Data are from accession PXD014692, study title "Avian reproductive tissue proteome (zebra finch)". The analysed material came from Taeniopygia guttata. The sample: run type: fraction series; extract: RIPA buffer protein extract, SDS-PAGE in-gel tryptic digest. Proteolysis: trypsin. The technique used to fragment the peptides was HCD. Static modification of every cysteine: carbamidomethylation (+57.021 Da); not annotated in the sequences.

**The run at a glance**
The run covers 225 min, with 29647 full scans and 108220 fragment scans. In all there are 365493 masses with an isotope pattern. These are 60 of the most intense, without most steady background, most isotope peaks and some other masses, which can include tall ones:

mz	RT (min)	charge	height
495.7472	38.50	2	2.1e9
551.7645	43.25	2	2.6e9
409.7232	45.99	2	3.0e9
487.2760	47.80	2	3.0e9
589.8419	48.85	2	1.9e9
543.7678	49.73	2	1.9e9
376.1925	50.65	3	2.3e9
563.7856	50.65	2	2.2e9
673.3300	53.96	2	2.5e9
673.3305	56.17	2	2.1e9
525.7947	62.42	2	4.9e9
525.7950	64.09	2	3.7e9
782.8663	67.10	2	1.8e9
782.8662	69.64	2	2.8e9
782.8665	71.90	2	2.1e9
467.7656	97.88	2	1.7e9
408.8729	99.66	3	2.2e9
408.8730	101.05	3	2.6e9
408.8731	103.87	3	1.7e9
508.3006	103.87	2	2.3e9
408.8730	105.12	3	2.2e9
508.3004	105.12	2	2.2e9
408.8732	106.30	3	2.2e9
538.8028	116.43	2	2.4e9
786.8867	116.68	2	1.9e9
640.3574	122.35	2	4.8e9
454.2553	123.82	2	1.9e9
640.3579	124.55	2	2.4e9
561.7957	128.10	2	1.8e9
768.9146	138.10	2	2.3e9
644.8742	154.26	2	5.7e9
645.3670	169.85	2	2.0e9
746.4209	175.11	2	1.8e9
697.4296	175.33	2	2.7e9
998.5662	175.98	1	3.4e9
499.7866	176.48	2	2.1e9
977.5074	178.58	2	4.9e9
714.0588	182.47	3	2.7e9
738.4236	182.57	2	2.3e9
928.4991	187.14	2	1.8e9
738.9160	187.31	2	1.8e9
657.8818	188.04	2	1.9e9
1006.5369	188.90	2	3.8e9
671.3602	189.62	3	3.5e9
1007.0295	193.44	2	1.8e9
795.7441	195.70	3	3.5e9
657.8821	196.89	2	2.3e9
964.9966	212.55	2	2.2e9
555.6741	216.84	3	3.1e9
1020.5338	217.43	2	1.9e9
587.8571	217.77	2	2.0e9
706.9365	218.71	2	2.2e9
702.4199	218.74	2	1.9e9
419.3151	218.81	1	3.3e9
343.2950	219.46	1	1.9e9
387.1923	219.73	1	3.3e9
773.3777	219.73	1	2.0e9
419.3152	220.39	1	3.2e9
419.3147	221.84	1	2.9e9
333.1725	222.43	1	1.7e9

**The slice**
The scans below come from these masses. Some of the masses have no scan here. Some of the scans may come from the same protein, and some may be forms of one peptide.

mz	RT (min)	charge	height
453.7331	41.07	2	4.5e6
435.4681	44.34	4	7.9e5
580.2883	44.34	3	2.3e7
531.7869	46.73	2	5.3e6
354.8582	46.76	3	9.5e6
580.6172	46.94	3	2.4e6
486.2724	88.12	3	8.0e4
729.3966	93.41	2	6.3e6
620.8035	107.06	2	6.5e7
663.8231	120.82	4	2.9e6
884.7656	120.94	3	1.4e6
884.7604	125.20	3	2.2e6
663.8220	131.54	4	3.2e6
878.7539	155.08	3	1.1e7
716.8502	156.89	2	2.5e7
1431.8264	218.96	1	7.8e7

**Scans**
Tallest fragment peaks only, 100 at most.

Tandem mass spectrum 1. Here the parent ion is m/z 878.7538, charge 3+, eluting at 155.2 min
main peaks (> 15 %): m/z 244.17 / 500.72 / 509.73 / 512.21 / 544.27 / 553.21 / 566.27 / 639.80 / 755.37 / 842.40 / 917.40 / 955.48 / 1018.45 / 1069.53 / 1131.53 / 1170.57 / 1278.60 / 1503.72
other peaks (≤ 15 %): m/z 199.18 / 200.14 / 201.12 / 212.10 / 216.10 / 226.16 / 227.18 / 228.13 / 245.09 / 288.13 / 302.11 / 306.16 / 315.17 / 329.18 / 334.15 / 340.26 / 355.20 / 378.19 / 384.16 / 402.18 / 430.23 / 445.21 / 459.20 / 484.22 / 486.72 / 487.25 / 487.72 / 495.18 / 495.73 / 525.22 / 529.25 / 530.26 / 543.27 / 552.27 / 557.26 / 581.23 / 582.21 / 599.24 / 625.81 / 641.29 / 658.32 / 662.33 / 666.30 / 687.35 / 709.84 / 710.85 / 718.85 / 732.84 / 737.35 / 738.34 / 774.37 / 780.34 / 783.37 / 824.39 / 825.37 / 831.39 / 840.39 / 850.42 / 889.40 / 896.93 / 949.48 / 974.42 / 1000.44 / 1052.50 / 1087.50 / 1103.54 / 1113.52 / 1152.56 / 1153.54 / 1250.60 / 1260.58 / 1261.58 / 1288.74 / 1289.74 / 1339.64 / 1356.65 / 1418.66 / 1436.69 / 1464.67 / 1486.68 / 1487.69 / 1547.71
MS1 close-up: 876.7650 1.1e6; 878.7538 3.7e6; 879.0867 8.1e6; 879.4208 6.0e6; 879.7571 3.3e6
Candidate: FN[-17.0265]GGGHINHTIFWTNLSPNGGGEPK, leaning
Protein: Superoxide dismutase (B5KFS8), if the peptide is right
Annotation:
  200.14 internal IN-CO
  201.12 internal LS
  212.10 internal PN
  216.10 internal TN
  226.16 y2-H2O
  228.13 internal IN
  244.17 y2
  245.09 b2
  288.13 internal WT
  302.11 b3
  306.16 internal FW-CO
  315.17 internal NLS
  329.18 internal TNL
  334.15 internal FW
  355.20 y3-H2O
  378.19 y8^2
  384.16 internal WTN-H2O
  402.18 internal WTN
  430.23 y4
  459.20 b9^2
  487.25 y5
  500.72 b10-H2O^2
  509.73 b10^2
  512.21 internal PNGGGE
  525.22 a6
  544.27 y6
  553.21 b6
  557.26 b11-H2O^2
  566.27 b11^2
  639.80 b12^2
  641.29 y7-NH3
  658.32 y7
  666.30 b7
  732.84 b13^2
  737.35 y8-H2O
  738.34 y8-NH3
  755.37 y8
  774.37 b14-H2O^2
  780.34 b8
  783.37 b14^2
  824.39 y9-H2O
  825.37 y9-NH3
  831.39 b15-H2O^2
  840.39 b15^2
  842.40 y9
  850.42 y16-H2O^2
  889.40 a9
  896.93 b16^2
  917.40 b9
  955.48 y10
  1000.44 b10-H2O
  1018.45 b10
  1052.50 y11-NH3
  1069.53 y11
  1103.54 a11
  1113.52 b11-H2O
  1131.53 b11
  1152.56 y12-H2O
  1153.54 y12-NH3
  1170.57 y12
  1260.58 b12-H2O
  1261.58 b12-NH3
  1278.60 b12
  1339.64 y13-NH3
  1356.65 y13
  1436.69 a13
  1464.67 b13
  1486.68 y14-NH3
  1487.69 y14-NH3 M+1
  1503.72 y14
  1547.71 b14-H2O

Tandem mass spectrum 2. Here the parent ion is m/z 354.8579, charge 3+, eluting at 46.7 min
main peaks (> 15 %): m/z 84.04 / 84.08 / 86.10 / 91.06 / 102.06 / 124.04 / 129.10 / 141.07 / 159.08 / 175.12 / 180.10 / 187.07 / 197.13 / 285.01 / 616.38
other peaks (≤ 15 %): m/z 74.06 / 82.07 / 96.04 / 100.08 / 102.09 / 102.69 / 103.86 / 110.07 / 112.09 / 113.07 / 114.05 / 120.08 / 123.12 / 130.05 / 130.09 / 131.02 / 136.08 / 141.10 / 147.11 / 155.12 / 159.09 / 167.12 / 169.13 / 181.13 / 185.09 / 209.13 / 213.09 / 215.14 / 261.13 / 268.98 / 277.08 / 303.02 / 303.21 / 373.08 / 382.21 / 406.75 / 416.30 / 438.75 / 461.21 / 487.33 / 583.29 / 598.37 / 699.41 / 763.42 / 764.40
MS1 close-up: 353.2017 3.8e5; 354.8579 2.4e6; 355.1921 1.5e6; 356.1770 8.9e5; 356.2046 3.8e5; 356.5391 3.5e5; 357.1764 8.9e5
Candidate: GELM[+15.9949]EAIKR, confident
Protein: Superoxide dismutase (B5KFS8)
Annotation:
  84.04 E-H2O immonium
  84.08 K-NH3 immonium
  86.10 L/I immonium
  102.06 E immonium
  112.09 R-NH3 immonium
  159.08 a2
  175.12 y1
  187.07 b2
  261.13 internal LM[+15.9949]
  277.08 internal M[+15.9949]E
  303.21 y2
  382.21 y6^2
  406.75 y7-CH4SO^2
  416.30 y3
  438.75 y7^2
  461.21 internal LM[+15.9949]EA
  487.33 y4
  598.37 y5-H2O
  616.38 y5
  699.41 y6-CH4SO
  763.42 y6

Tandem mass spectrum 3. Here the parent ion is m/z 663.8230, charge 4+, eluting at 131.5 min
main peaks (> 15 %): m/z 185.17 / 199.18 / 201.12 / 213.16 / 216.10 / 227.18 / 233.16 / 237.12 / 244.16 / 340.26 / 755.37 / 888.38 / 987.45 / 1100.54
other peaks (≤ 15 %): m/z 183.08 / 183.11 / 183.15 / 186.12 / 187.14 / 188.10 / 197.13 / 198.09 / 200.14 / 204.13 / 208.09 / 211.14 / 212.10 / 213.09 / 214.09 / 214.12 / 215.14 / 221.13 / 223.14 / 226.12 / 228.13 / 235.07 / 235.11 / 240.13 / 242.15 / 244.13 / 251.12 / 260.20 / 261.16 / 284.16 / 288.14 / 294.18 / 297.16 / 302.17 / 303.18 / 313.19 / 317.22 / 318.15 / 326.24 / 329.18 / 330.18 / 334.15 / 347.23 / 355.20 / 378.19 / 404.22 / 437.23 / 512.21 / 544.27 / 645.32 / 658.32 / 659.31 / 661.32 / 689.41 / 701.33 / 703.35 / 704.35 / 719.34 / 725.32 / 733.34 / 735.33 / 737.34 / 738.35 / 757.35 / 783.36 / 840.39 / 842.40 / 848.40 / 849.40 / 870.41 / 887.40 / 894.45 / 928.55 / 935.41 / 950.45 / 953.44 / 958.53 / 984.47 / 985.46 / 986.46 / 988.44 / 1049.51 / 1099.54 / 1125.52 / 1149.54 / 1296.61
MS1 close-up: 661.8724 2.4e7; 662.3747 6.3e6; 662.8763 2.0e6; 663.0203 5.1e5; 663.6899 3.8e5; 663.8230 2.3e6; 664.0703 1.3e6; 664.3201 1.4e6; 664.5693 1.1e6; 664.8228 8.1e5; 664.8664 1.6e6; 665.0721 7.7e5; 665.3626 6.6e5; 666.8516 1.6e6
Candidate: FN[+0.9840]GGGHINHTIFWTNLSPNGGGEPK, leaning; or FNGGGHIN[+0.9840]HTIFWTNLSPNGGGEPK, doubtful
Protein: Superoxide dismutase (B5KFS8)
Annotation for the first candidate:
  235.11 a2
  244.13 y5^2
  244.16 y2
  355.20 y3-H2O
  378.19 y8^2
  544.27 y6
  658.32 y7
  659.31 precursor-H2O^4
  733.34 b13-NH3^2
  738.35 y8-NH3
  755.37 y8
  783.36 b14-H2O^2
  840.39 b15-H2O^2
  842.40 y9
  849.40 b15^2
  935.41 b9
  1149.54 b11
  1296.61 b12

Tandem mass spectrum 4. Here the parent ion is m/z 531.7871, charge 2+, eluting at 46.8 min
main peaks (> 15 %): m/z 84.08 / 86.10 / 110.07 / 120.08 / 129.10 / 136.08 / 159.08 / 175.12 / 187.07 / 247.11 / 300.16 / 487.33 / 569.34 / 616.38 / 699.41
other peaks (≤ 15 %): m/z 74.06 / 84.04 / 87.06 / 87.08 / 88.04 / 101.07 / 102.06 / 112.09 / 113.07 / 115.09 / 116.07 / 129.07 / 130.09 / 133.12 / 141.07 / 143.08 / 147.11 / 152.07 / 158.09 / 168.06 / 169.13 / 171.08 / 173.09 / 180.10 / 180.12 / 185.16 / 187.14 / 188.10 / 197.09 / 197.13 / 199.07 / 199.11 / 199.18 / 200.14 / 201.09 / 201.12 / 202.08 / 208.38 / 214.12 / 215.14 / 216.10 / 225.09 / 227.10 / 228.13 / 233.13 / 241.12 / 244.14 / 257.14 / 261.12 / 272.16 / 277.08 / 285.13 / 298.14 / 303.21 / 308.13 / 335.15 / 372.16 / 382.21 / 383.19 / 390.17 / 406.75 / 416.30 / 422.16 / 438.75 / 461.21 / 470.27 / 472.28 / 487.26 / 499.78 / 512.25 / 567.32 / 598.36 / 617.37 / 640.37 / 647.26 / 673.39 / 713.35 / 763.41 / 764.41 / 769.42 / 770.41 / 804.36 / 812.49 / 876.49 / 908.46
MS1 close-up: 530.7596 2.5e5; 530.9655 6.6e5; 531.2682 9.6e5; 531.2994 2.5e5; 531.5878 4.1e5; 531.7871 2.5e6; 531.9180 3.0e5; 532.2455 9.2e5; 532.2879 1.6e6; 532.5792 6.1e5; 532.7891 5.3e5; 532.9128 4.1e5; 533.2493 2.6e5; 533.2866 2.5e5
Same neutral mass as scan 2, in a different charge state and at about the same time. Recurring here: scan 2's y1, y2, y3, y4, y5, y6, y6^2 and y7^2.
Candidate: GELM[+15.9949]EAIKR, confident
Protein: Superoxide dismutase (B5KFS8)
Annotation:
  84.04 E-H2O immonium
  84.08 K-NH3 immonium
  86.10 L/I immonium
  102.06 E immonium
  112.09 R-NH3 immonium
  158.09 y1-NH3
  159.08 a2
  173.09 internal EA-CO
  175.12 y1
  187.07 b2
  201.09 internal EA
  261.12 internal LM[+15.9949]
  272.16 a3
  277.08 internal M[+15.9949]E
  300.16 b3
  303.21 y2
  382.21 y6^2
  383.19 b4-CH4SO
  406.75 y7-CH4SO^2
  416.30 y3
  438.75 y7^2
  461.21 internal LM[+15.9949]EA
  487.33 y4
  499.78 precursor-CH4SO^2
  598.36 y5-H2O
  616.38 y5
  699.41 y6-CH4SO
  763.41 y6
  812.49 y7-CH4SO

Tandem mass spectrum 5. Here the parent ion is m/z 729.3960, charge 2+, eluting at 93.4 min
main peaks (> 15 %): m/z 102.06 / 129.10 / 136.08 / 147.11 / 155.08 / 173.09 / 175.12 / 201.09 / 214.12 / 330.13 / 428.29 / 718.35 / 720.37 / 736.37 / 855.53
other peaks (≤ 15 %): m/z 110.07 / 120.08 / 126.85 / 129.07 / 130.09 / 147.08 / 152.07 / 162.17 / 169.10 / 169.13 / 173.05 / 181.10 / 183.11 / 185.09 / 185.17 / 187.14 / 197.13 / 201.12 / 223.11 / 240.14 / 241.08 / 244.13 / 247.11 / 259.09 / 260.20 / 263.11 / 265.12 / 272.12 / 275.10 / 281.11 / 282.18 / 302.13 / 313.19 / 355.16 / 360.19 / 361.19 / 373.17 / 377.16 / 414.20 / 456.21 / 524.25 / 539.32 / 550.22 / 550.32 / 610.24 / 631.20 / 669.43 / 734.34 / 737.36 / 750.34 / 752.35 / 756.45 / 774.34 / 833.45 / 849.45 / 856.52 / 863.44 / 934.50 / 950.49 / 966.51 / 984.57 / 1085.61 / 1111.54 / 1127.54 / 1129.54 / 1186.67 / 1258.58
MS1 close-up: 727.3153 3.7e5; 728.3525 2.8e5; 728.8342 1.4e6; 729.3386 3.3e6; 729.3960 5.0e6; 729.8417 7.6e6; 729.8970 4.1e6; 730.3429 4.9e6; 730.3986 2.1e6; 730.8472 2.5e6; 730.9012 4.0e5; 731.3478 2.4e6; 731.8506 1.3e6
Candidate: GDVTTQ[+0.9840]VSLQPALK, confident
Protein: Superoxide dismutase (B5KFS8)
Annotation:
  129.10 y1-H2O
  130.09 y1-NH3
  147.11 y1
  173.05 b2
  244.13 a3
  260.20 y2
  272.12 b3
  355.16 b4-H2O
  373.17 b4
  428.29 y4
  456.21 b5-H2O
  539.32 y5-NH3
  669.43 y6
  756.45 y7
  855.53 y8
  984.57 y9
  1085.61 y10
  1127.54 b11
  1186.67 y11

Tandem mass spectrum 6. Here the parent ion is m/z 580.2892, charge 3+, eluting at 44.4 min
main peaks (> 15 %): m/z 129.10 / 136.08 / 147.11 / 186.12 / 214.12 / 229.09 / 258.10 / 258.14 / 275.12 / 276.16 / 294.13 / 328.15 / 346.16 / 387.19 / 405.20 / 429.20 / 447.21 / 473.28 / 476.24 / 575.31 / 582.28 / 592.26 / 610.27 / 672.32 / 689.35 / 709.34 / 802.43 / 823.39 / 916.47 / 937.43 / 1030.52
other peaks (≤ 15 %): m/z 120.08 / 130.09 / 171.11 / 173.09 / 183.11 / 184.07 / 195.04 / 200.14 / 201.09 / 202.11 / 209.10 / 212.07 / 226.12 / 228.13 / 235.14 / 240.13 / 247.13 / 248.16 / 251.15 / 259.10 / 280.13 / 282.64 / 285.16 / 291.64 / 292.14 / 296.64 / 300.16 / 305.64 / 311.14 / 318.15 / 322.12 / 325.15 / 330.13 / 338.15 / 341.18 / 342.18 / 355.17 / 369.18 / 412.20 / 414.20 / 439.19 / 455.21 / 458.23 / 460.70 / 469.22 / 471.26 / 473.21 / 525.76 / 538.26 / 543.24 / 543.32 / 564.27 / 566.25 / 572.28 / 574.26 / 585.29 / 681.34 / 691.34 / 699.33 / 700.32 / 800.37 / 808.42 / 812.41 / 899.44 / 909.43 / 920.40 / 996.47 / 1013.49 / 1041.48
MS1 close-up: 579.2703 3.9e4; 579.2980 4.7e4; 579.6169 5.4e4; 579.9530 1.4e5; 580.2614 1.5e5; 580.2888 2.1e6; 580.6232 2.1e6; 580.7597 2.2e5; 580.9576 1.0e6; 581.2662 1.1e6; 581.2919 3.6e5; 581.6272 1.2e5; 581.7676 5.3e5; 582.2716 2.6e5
Candidate: HHATYVNNLNVAEEK, confident
Protein: Superoxide dismutase (B5KFS8)
Annotation:
  129.10 y1-H2O
  130.09 y1-NH3
  136.08 Y immonium
  147.11 y1
  171.11 internal VA
  173.09 internal AT
  186.12 internal VN-CO
  200.14 internal NL-CO
  201.09 internal AE
  209.10 internal HA
  214.12 internal VN
  228.13 internal NL
  229.09 internal NN
  247.13 a2
  258.14 y2-H2O
  275.12 b2
  276.16 y2
  285.16 internal NVA
  296.64 b5-H2O^2
  300.16 internal VAE
  305.64 b5^2
  328.15 b3-H2O
  330.13 internal AEE
  342.18 internal NNL
  346.16 b3
  355.17 b6^2
  387.19 y3-H2O
  405.20 y3
  412.20 b7^2
  414.20 internal NVAE
  429.20 b4-H2O
  447.21 b4
  458.23 y4-H2O
  460.70 b8-NH3^2
  469.22 b8^2
  473.21 internal HATY
  476.24 y4
  525.76 b9^2
  574.26 b10-NH3^2
  575.31 y5
  582.28 a5
  592.26 b5-H2O
  610.27 b5
  672.32 y6-NH3
  681.34 a6
  689.35 y6
  709.34 b6
  802.43 y7
  823.39 b7
  899.44 y8-NH3
  916.47 y8
  920.40 b8-NH3
  937.43 b8
  1013.49 y9-NH3
  1030.52 y9

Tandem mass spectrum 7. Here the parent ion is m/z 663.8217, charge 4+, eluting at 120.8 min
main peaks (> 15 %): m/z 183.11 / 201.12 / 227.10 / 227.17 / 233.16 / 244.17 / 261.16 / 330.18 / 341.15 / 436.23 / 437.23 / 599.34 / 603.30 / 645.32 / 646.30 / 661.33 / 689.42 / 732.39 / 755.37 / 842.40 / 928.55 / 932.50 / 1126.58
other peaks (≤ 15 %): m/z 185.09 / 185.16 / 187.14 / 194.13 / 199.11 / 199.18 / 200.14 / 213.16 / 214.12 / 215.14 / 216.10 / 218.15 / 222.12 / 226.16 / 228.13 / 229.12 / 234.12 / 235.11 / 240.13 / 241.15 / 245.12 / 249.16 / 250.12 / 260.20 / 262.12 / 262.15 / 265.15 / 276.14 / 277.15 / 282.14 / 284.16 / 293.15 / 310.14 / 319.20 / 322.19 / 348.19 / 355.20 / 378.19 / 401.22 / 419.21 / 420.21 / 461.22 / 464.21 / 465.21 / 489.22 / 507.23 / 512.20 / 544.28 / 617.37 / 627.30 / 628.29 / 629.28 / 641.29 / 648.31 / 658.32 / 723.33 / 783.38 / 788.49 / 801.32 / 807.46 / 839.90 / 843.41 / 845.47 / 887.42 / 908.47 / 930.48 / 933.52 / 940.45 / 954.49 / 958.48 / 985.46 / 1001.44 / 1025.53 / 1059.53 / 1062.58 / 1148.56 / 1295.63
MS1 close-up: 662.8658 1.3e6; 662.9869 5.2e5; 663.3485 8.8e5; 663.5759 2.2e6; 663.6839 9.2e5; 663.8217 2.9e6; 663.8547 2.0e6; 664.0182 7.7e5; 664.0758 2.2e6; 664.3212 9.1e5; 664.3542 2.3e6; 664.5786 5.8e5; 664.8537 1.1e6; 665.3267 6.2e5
Candidate: FNGGGHINHTIFWTN[+0.9840]LSPNGGGEPK, tentative; or FNGGGHINHTIFWTNLSPNGGGEPK as its M+1 isotope, doubtful
Protein: Superoxide dismutase (B5KFS8)
Annotation for the first candidate:
  226.16 y2-H2O
  234.12 a2
  244.17 y2
  262.12 b2
  355.20 y3-H2O
  378.19 y8^2
  544.28 y6
  641.29 y7-NH3
  648.31 b12^2
  658.32 y7
  755.37 y8
  783.38 b14-NH3^2
  842.40 y9
  940.45 b17-H2O^2
  1148.56 b11
  1295.63 b12

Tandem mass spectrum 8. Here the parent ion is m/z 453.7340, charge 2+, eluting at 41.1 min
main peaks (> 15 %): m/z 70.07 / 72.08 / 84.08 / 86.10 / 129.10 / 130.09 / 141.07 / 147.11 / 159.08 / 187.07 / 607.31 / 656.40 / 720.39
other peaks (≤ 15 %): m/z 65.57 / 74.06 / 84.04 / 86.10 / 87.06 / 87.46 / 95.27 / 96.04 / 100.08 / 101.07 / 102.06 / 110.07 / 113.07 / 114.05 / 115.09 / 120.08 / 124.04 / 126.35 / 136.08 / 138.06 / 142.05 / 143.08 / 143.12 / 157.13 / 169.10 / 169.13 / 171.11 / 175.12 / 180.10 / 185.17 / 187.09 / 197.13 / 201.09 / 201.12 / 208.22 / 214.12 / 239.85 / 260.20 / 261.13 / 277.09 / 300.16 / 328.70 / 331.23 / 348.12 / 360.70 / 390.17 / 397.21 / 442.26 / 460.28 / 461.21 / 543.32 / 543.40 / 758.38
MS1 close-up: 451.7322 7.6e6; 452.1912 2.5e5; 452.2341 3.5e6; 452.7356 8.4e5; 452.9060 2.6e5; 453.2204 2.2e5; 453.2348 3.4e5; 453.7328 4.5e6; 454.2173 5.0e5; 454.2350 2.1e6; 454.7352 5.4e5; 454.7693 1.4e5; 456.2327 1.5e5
Compared with scan 2, the neutral mass is about 156.10 Da lighter. Shared peaks include that scan's b2. Shifted by that mass: scan 2's y2 to 147.11 (y1 here), y3 to 260.20 (y2 here), y4 to 331.23 (y3 here), y5 to 460.28 (y4 here), y6 to 607.31 (y5 here).
Candidate: GELM[+15.9949]EAIK, confident
Protein: Superoxide dismutase (B5KFS8)
Annotation:
  84.04 E-H2O immonium
  84.08 K-NH3 immonium
  86.10 L/I immonium
  102.06 E immonium
  129.10 y1-H2O
  130.09 y1-NH3
  147.11 y1
  159.08 a2
  187.07 b2
  201.09 internal EA
  260.20 y2
  261.13 internal LM[+15.9949]
  277.09 internal M[+15.9949]E
  300.16 b3
  328.70 y6-CH4SO^2
  331.23 y3
  348.12 internal M[+15.9949]EA
  360.70 y6^2
  390.17 internal ELM[+15.9949]
  442.26 y4-H2O
  460.28 y4
  461.21 internal LM[+15.9949]EA
  607.31 y5
  656.40 y6-CH4SO
  720.39 y6

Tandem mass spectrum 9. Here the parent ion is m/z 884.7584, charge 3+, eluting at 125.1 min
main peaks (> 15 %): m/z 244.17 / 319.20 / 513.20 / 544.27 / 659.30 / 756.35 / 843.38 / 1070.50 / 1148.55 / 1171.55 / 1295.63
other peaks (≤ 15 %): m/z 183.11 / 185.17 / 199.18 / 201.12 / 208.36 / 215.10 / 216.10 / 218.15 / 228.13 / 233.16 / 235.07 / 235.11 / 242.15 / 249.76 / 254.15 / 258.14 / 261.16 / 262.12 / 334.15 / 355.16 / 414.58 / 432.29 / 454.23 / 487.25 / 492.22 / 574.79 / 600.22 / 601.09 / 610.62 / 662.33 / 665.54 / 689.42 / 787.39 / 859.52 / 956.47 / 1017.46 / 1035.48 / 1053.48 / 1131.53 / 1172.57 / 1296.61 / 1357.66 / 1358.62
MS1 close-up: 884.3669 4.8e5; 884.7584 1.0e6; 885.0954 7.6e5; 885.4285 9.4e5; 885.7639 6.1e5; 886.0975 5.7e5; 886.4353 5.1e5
Candidate: FNGGGHINHTIFWTNLSPN[+0.9840]GGGEPK, confident
Protein: Superoxide dismutase (B5KFS8)
Annotation:
  183.11 internal LS-H2O
  201.12 internal LS
  216.10 internal TN
  228.13 internal IN
  233.16 internal IF-CO
  244.17 y2
  261.16 internal IF
  262.12 b2
  487.25 y5
  544.27 y6
  574.79 b11^2
  659.30 y7
  756.35 y8
  843.38 y9
  956.47 y10
  1017.46 b10-H2O
  1035.48 b10
  1053.48 y11-NH3
  1070.50 y11
  1131.53 b11-NH3
  1148.55 b11
  1171.55 y12
  1295.63 b12
  1357.66 y13

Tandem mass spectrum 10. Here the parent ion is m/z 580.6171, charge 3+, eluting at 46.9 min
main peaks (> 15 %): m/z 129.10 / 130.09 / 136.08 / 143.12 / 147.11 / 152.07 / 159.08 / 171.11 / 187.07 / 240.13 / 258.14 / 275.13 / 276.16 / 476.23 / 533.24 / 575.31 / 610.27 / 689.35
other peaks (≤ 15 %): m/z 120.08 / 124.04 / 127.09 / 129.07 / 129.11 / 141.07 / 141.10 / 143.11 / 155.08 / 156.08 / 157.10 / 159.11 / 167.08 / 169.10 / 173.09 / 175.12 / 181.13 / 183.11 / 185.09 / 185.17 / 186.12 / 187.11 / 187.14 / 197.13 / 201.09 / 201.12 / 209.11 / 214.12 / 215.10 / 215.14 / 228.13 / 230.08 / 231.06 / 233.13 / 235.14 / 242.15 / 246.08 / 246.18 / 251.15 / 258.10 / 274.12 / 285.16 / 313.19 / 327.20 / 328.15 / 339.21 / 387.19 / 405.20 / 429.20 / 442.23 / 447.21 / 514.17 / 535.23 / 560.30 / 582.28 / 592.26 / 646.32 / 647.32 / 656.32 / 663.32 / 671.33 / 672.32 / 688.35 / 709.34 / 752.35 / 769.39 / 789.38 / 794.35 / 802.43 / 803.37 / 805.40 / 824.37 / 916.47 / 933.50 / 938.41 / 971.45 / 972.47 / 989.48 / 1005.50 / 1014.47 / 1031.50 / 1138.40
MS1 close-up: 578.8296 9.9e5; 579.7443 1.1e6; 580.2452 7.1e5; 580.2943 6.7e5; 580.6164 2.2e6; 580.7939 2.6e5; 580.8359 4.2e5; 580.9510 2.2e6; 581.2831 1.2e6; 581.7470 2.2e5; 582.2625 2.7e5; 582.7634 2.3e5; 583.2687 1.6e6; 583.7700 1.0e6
Relative to scan 6, this peptide measures about 0.98 Da heavier. Shared peaks include scan 6's y1, y2, y3, y4, y5, y6, y7 and y8. Shifted by that mass: scan 6's b7 to 824.37, b8 to 938.41, y9 to 1031.50.
Candidate: HHATYVN[+0.9840]NLNVAEEK, confident
Protein: Superoxide dismutase (B5KFS8)
Annotation:
  129.10 y1-H2O
  130.09 y1-NH3
  136.08 Y immonium
  147.11 y1
  215.10 b4-H2O^2
  258.14 y2-H2O
  275.13 b2
  276.16 y2
  285.16 internal NVA
  327.20 internal LNV
  328.15 b3-H2O
  387.19 y3-H2O
  405.20 y3
  429.20 b4-H2O
  442.23 internal VN[+0.9840]NL
  447.21 b4
  476.23 y4
  575.31 y5
  582.28 a5
  592.26 b5-H2O
  610.27 b5
  647.32 y11^2
  671.33 y6-H2O
  672.32 y6-NH3
  689.35 y6
  709.34 b6
  802.43 y7
  824.37 b7
  916.47 y8
  938.41 b8
  1014.47 y9-NH3
  1031.50 y9

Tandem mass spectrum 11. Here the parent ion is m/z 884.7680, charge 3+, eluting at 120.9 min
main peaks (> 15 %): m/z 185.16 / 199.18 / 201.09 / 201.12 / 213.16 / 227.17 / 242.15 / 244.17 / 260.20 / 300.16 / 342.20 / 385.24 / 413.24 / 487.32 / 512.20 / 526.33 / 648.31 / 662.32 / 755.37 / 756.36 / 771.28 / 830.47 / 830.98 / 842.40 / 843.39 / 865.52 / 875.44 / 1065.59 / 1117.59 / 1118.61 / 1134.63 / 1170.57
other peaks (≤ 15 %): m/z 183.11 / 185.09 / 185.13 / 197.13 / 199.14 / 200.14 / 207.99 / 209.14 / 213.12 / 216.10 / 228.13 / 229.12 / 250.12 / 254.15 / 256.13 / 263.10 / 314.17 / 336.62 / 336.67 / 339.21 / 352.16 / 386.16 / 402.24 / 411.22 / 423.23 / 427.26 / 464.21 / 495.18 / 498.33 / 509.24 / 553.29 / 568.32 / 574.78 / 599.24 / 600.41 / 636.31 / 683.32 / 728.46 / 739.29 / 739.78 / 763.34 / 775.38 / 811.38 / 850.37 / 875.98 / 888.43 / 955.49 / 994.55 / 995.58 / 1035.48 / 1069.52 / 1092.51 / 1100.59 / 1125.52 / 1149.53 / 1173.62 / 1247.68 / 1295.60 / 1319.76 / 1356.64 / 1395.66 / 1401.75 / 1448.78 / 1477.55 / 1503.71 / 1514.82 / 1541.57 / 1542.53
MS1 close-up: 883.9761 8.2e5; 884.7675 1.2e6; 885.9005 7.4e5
Candidate: FNGGGHINHTIFWTNLSPNGGGEPK as its M+1 isotope, fairly confident
Protein: Superoxide dismutase (B5KFS8)
Annotation:
  244.17 y2
  509.24 b10-H2O^2
  574.78 b11^2
  648.31 b12^2
  683.32 b7
  755.37 y8
  842.40 y9
  955.49 y10
  1035.48 b10
  1069.52 y11
  1170.57 y12
  1356.64 y13
  1503.71 y14

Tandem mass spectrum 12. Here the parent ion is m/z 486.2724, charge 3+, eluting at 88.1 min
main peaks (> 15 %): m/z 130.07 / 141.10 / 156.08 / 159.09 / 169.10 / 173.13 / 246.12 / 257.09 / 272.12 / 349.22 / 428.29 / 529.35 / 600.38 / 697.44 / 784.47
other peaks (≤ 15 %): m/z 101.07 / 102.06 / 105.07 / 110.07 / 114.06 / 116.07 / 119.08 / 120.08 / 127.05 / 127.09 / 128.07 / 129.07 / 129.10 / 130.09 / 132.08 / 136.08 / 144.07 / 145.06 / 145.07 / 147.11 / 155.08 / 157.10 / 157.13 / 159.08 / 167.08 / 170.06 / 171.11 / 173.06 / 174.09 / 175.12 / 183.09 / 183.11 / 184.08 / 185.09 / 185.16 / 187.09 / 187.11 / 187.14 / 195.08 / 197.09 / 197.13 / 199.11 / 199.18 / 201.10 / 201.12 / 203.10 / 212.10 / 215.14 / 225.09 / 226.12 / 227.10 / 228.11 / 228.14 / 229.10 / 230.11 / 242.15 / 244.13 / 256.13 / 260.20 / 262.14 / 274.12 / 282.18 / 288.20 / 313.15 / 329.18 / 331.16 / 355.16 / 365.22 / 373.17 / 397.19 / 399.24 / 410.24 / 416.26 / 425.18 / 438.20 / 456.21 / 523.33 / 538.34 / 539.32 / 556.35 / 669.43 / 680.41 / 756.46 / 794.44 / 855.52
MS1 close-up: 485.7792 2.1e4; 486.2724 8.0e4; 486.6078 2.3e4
Compared with scan 5, the neutral mass is about 0.98 Da lighter. Recurring here: that scan's b3, b4, y1, y2, y4, y6, y7 and y8.
Candidate: GDVTTQVSLQPALK, fairly confident
Protein: Superoxide dismutase (B5KFS8)
Annotation:
  101.07 Q immonium
  129.10 y1-H2O
  130.09 y1-NH3
  145.06 a2
  147.11 y1
  173.06 b2
  244.13 a3
  260.20 y2
  272.12 b3
  355.16 b4-H2O
  373.17 b4
  428.29 y4
  456.21 b5-H2O
  539.32 y5-NH3
  556.35 y5
  669.43 y6
  756.46 y7
  855.52 y8

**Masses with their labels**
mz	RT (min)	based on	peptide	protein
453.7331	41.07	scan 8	GELM[+15.9949]EAIK	Superoxide dismutase (B5KFS8)
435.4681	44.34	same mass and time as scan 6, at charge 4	HHATYVNNLNVAEEK	Superoxide dismutase (B5KFS8)
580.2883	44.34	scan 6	HHATYVNNLNVAEEK	Superoxide dismutase (B5KFS8)
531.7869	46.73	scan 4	GELM[+15.9949]EAIKR	Superoxide dismutase (B5KFS8)
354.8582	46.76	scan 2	GELM[+15.9949]EAIKR	Superoxide dismutase (B5KFS8)
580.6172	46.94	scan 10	HHATYVN[+0.9840]NLNVAEEK	Superoxide dismutase (B5KFS8)
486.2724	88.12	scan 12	GDVTTQVSLQPALK	Superoxide dismutase (B5KFS8)
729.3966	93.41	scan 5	GDVTTQ[+0.9840]VSLQPALK	Superoxide dismutase (B5KFS8)
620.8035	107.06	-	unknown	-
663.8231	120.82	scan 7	FNGGGHINHTIFWTN[+0.9840]LSPNGGGEPK (uncertain)	Superoxide dismutase (B5KFS8)
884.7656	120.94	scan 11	FNGGGHINHTIFWTNLSPNGGGEPK as its M+1 isotope	Superoxide dismutase (B5KFS8)
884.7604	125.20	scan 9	FNGGGHINHTIFWTNLSPN[+0.9840]GGGEPK	Superoxide dismutase (B5KFS8)
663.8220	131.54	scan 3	FN[+0.9840]GGGHINHTIFWTNLSPNGGGEPK (site uncertain)	Superoxide dismutase (B5KFS8)
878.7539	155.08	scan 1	FN[-17.0265]GGGHINHTIFWTNLSPNGGGEPK (uncertain)	Superoxide dismutase (B5KFS8), if the peptide is right
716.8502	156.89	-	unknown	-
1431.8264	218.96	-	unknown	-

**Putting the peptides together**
- Scans 2, 3, 4, 5, 6, 7, 8, 9, 10, 11 and 12: 5 peptides of Superoxide dismutase (B5KFS8). These scans cover residues 56-70 and 78-125 of its 251 residues. Scan 1 may belong here too.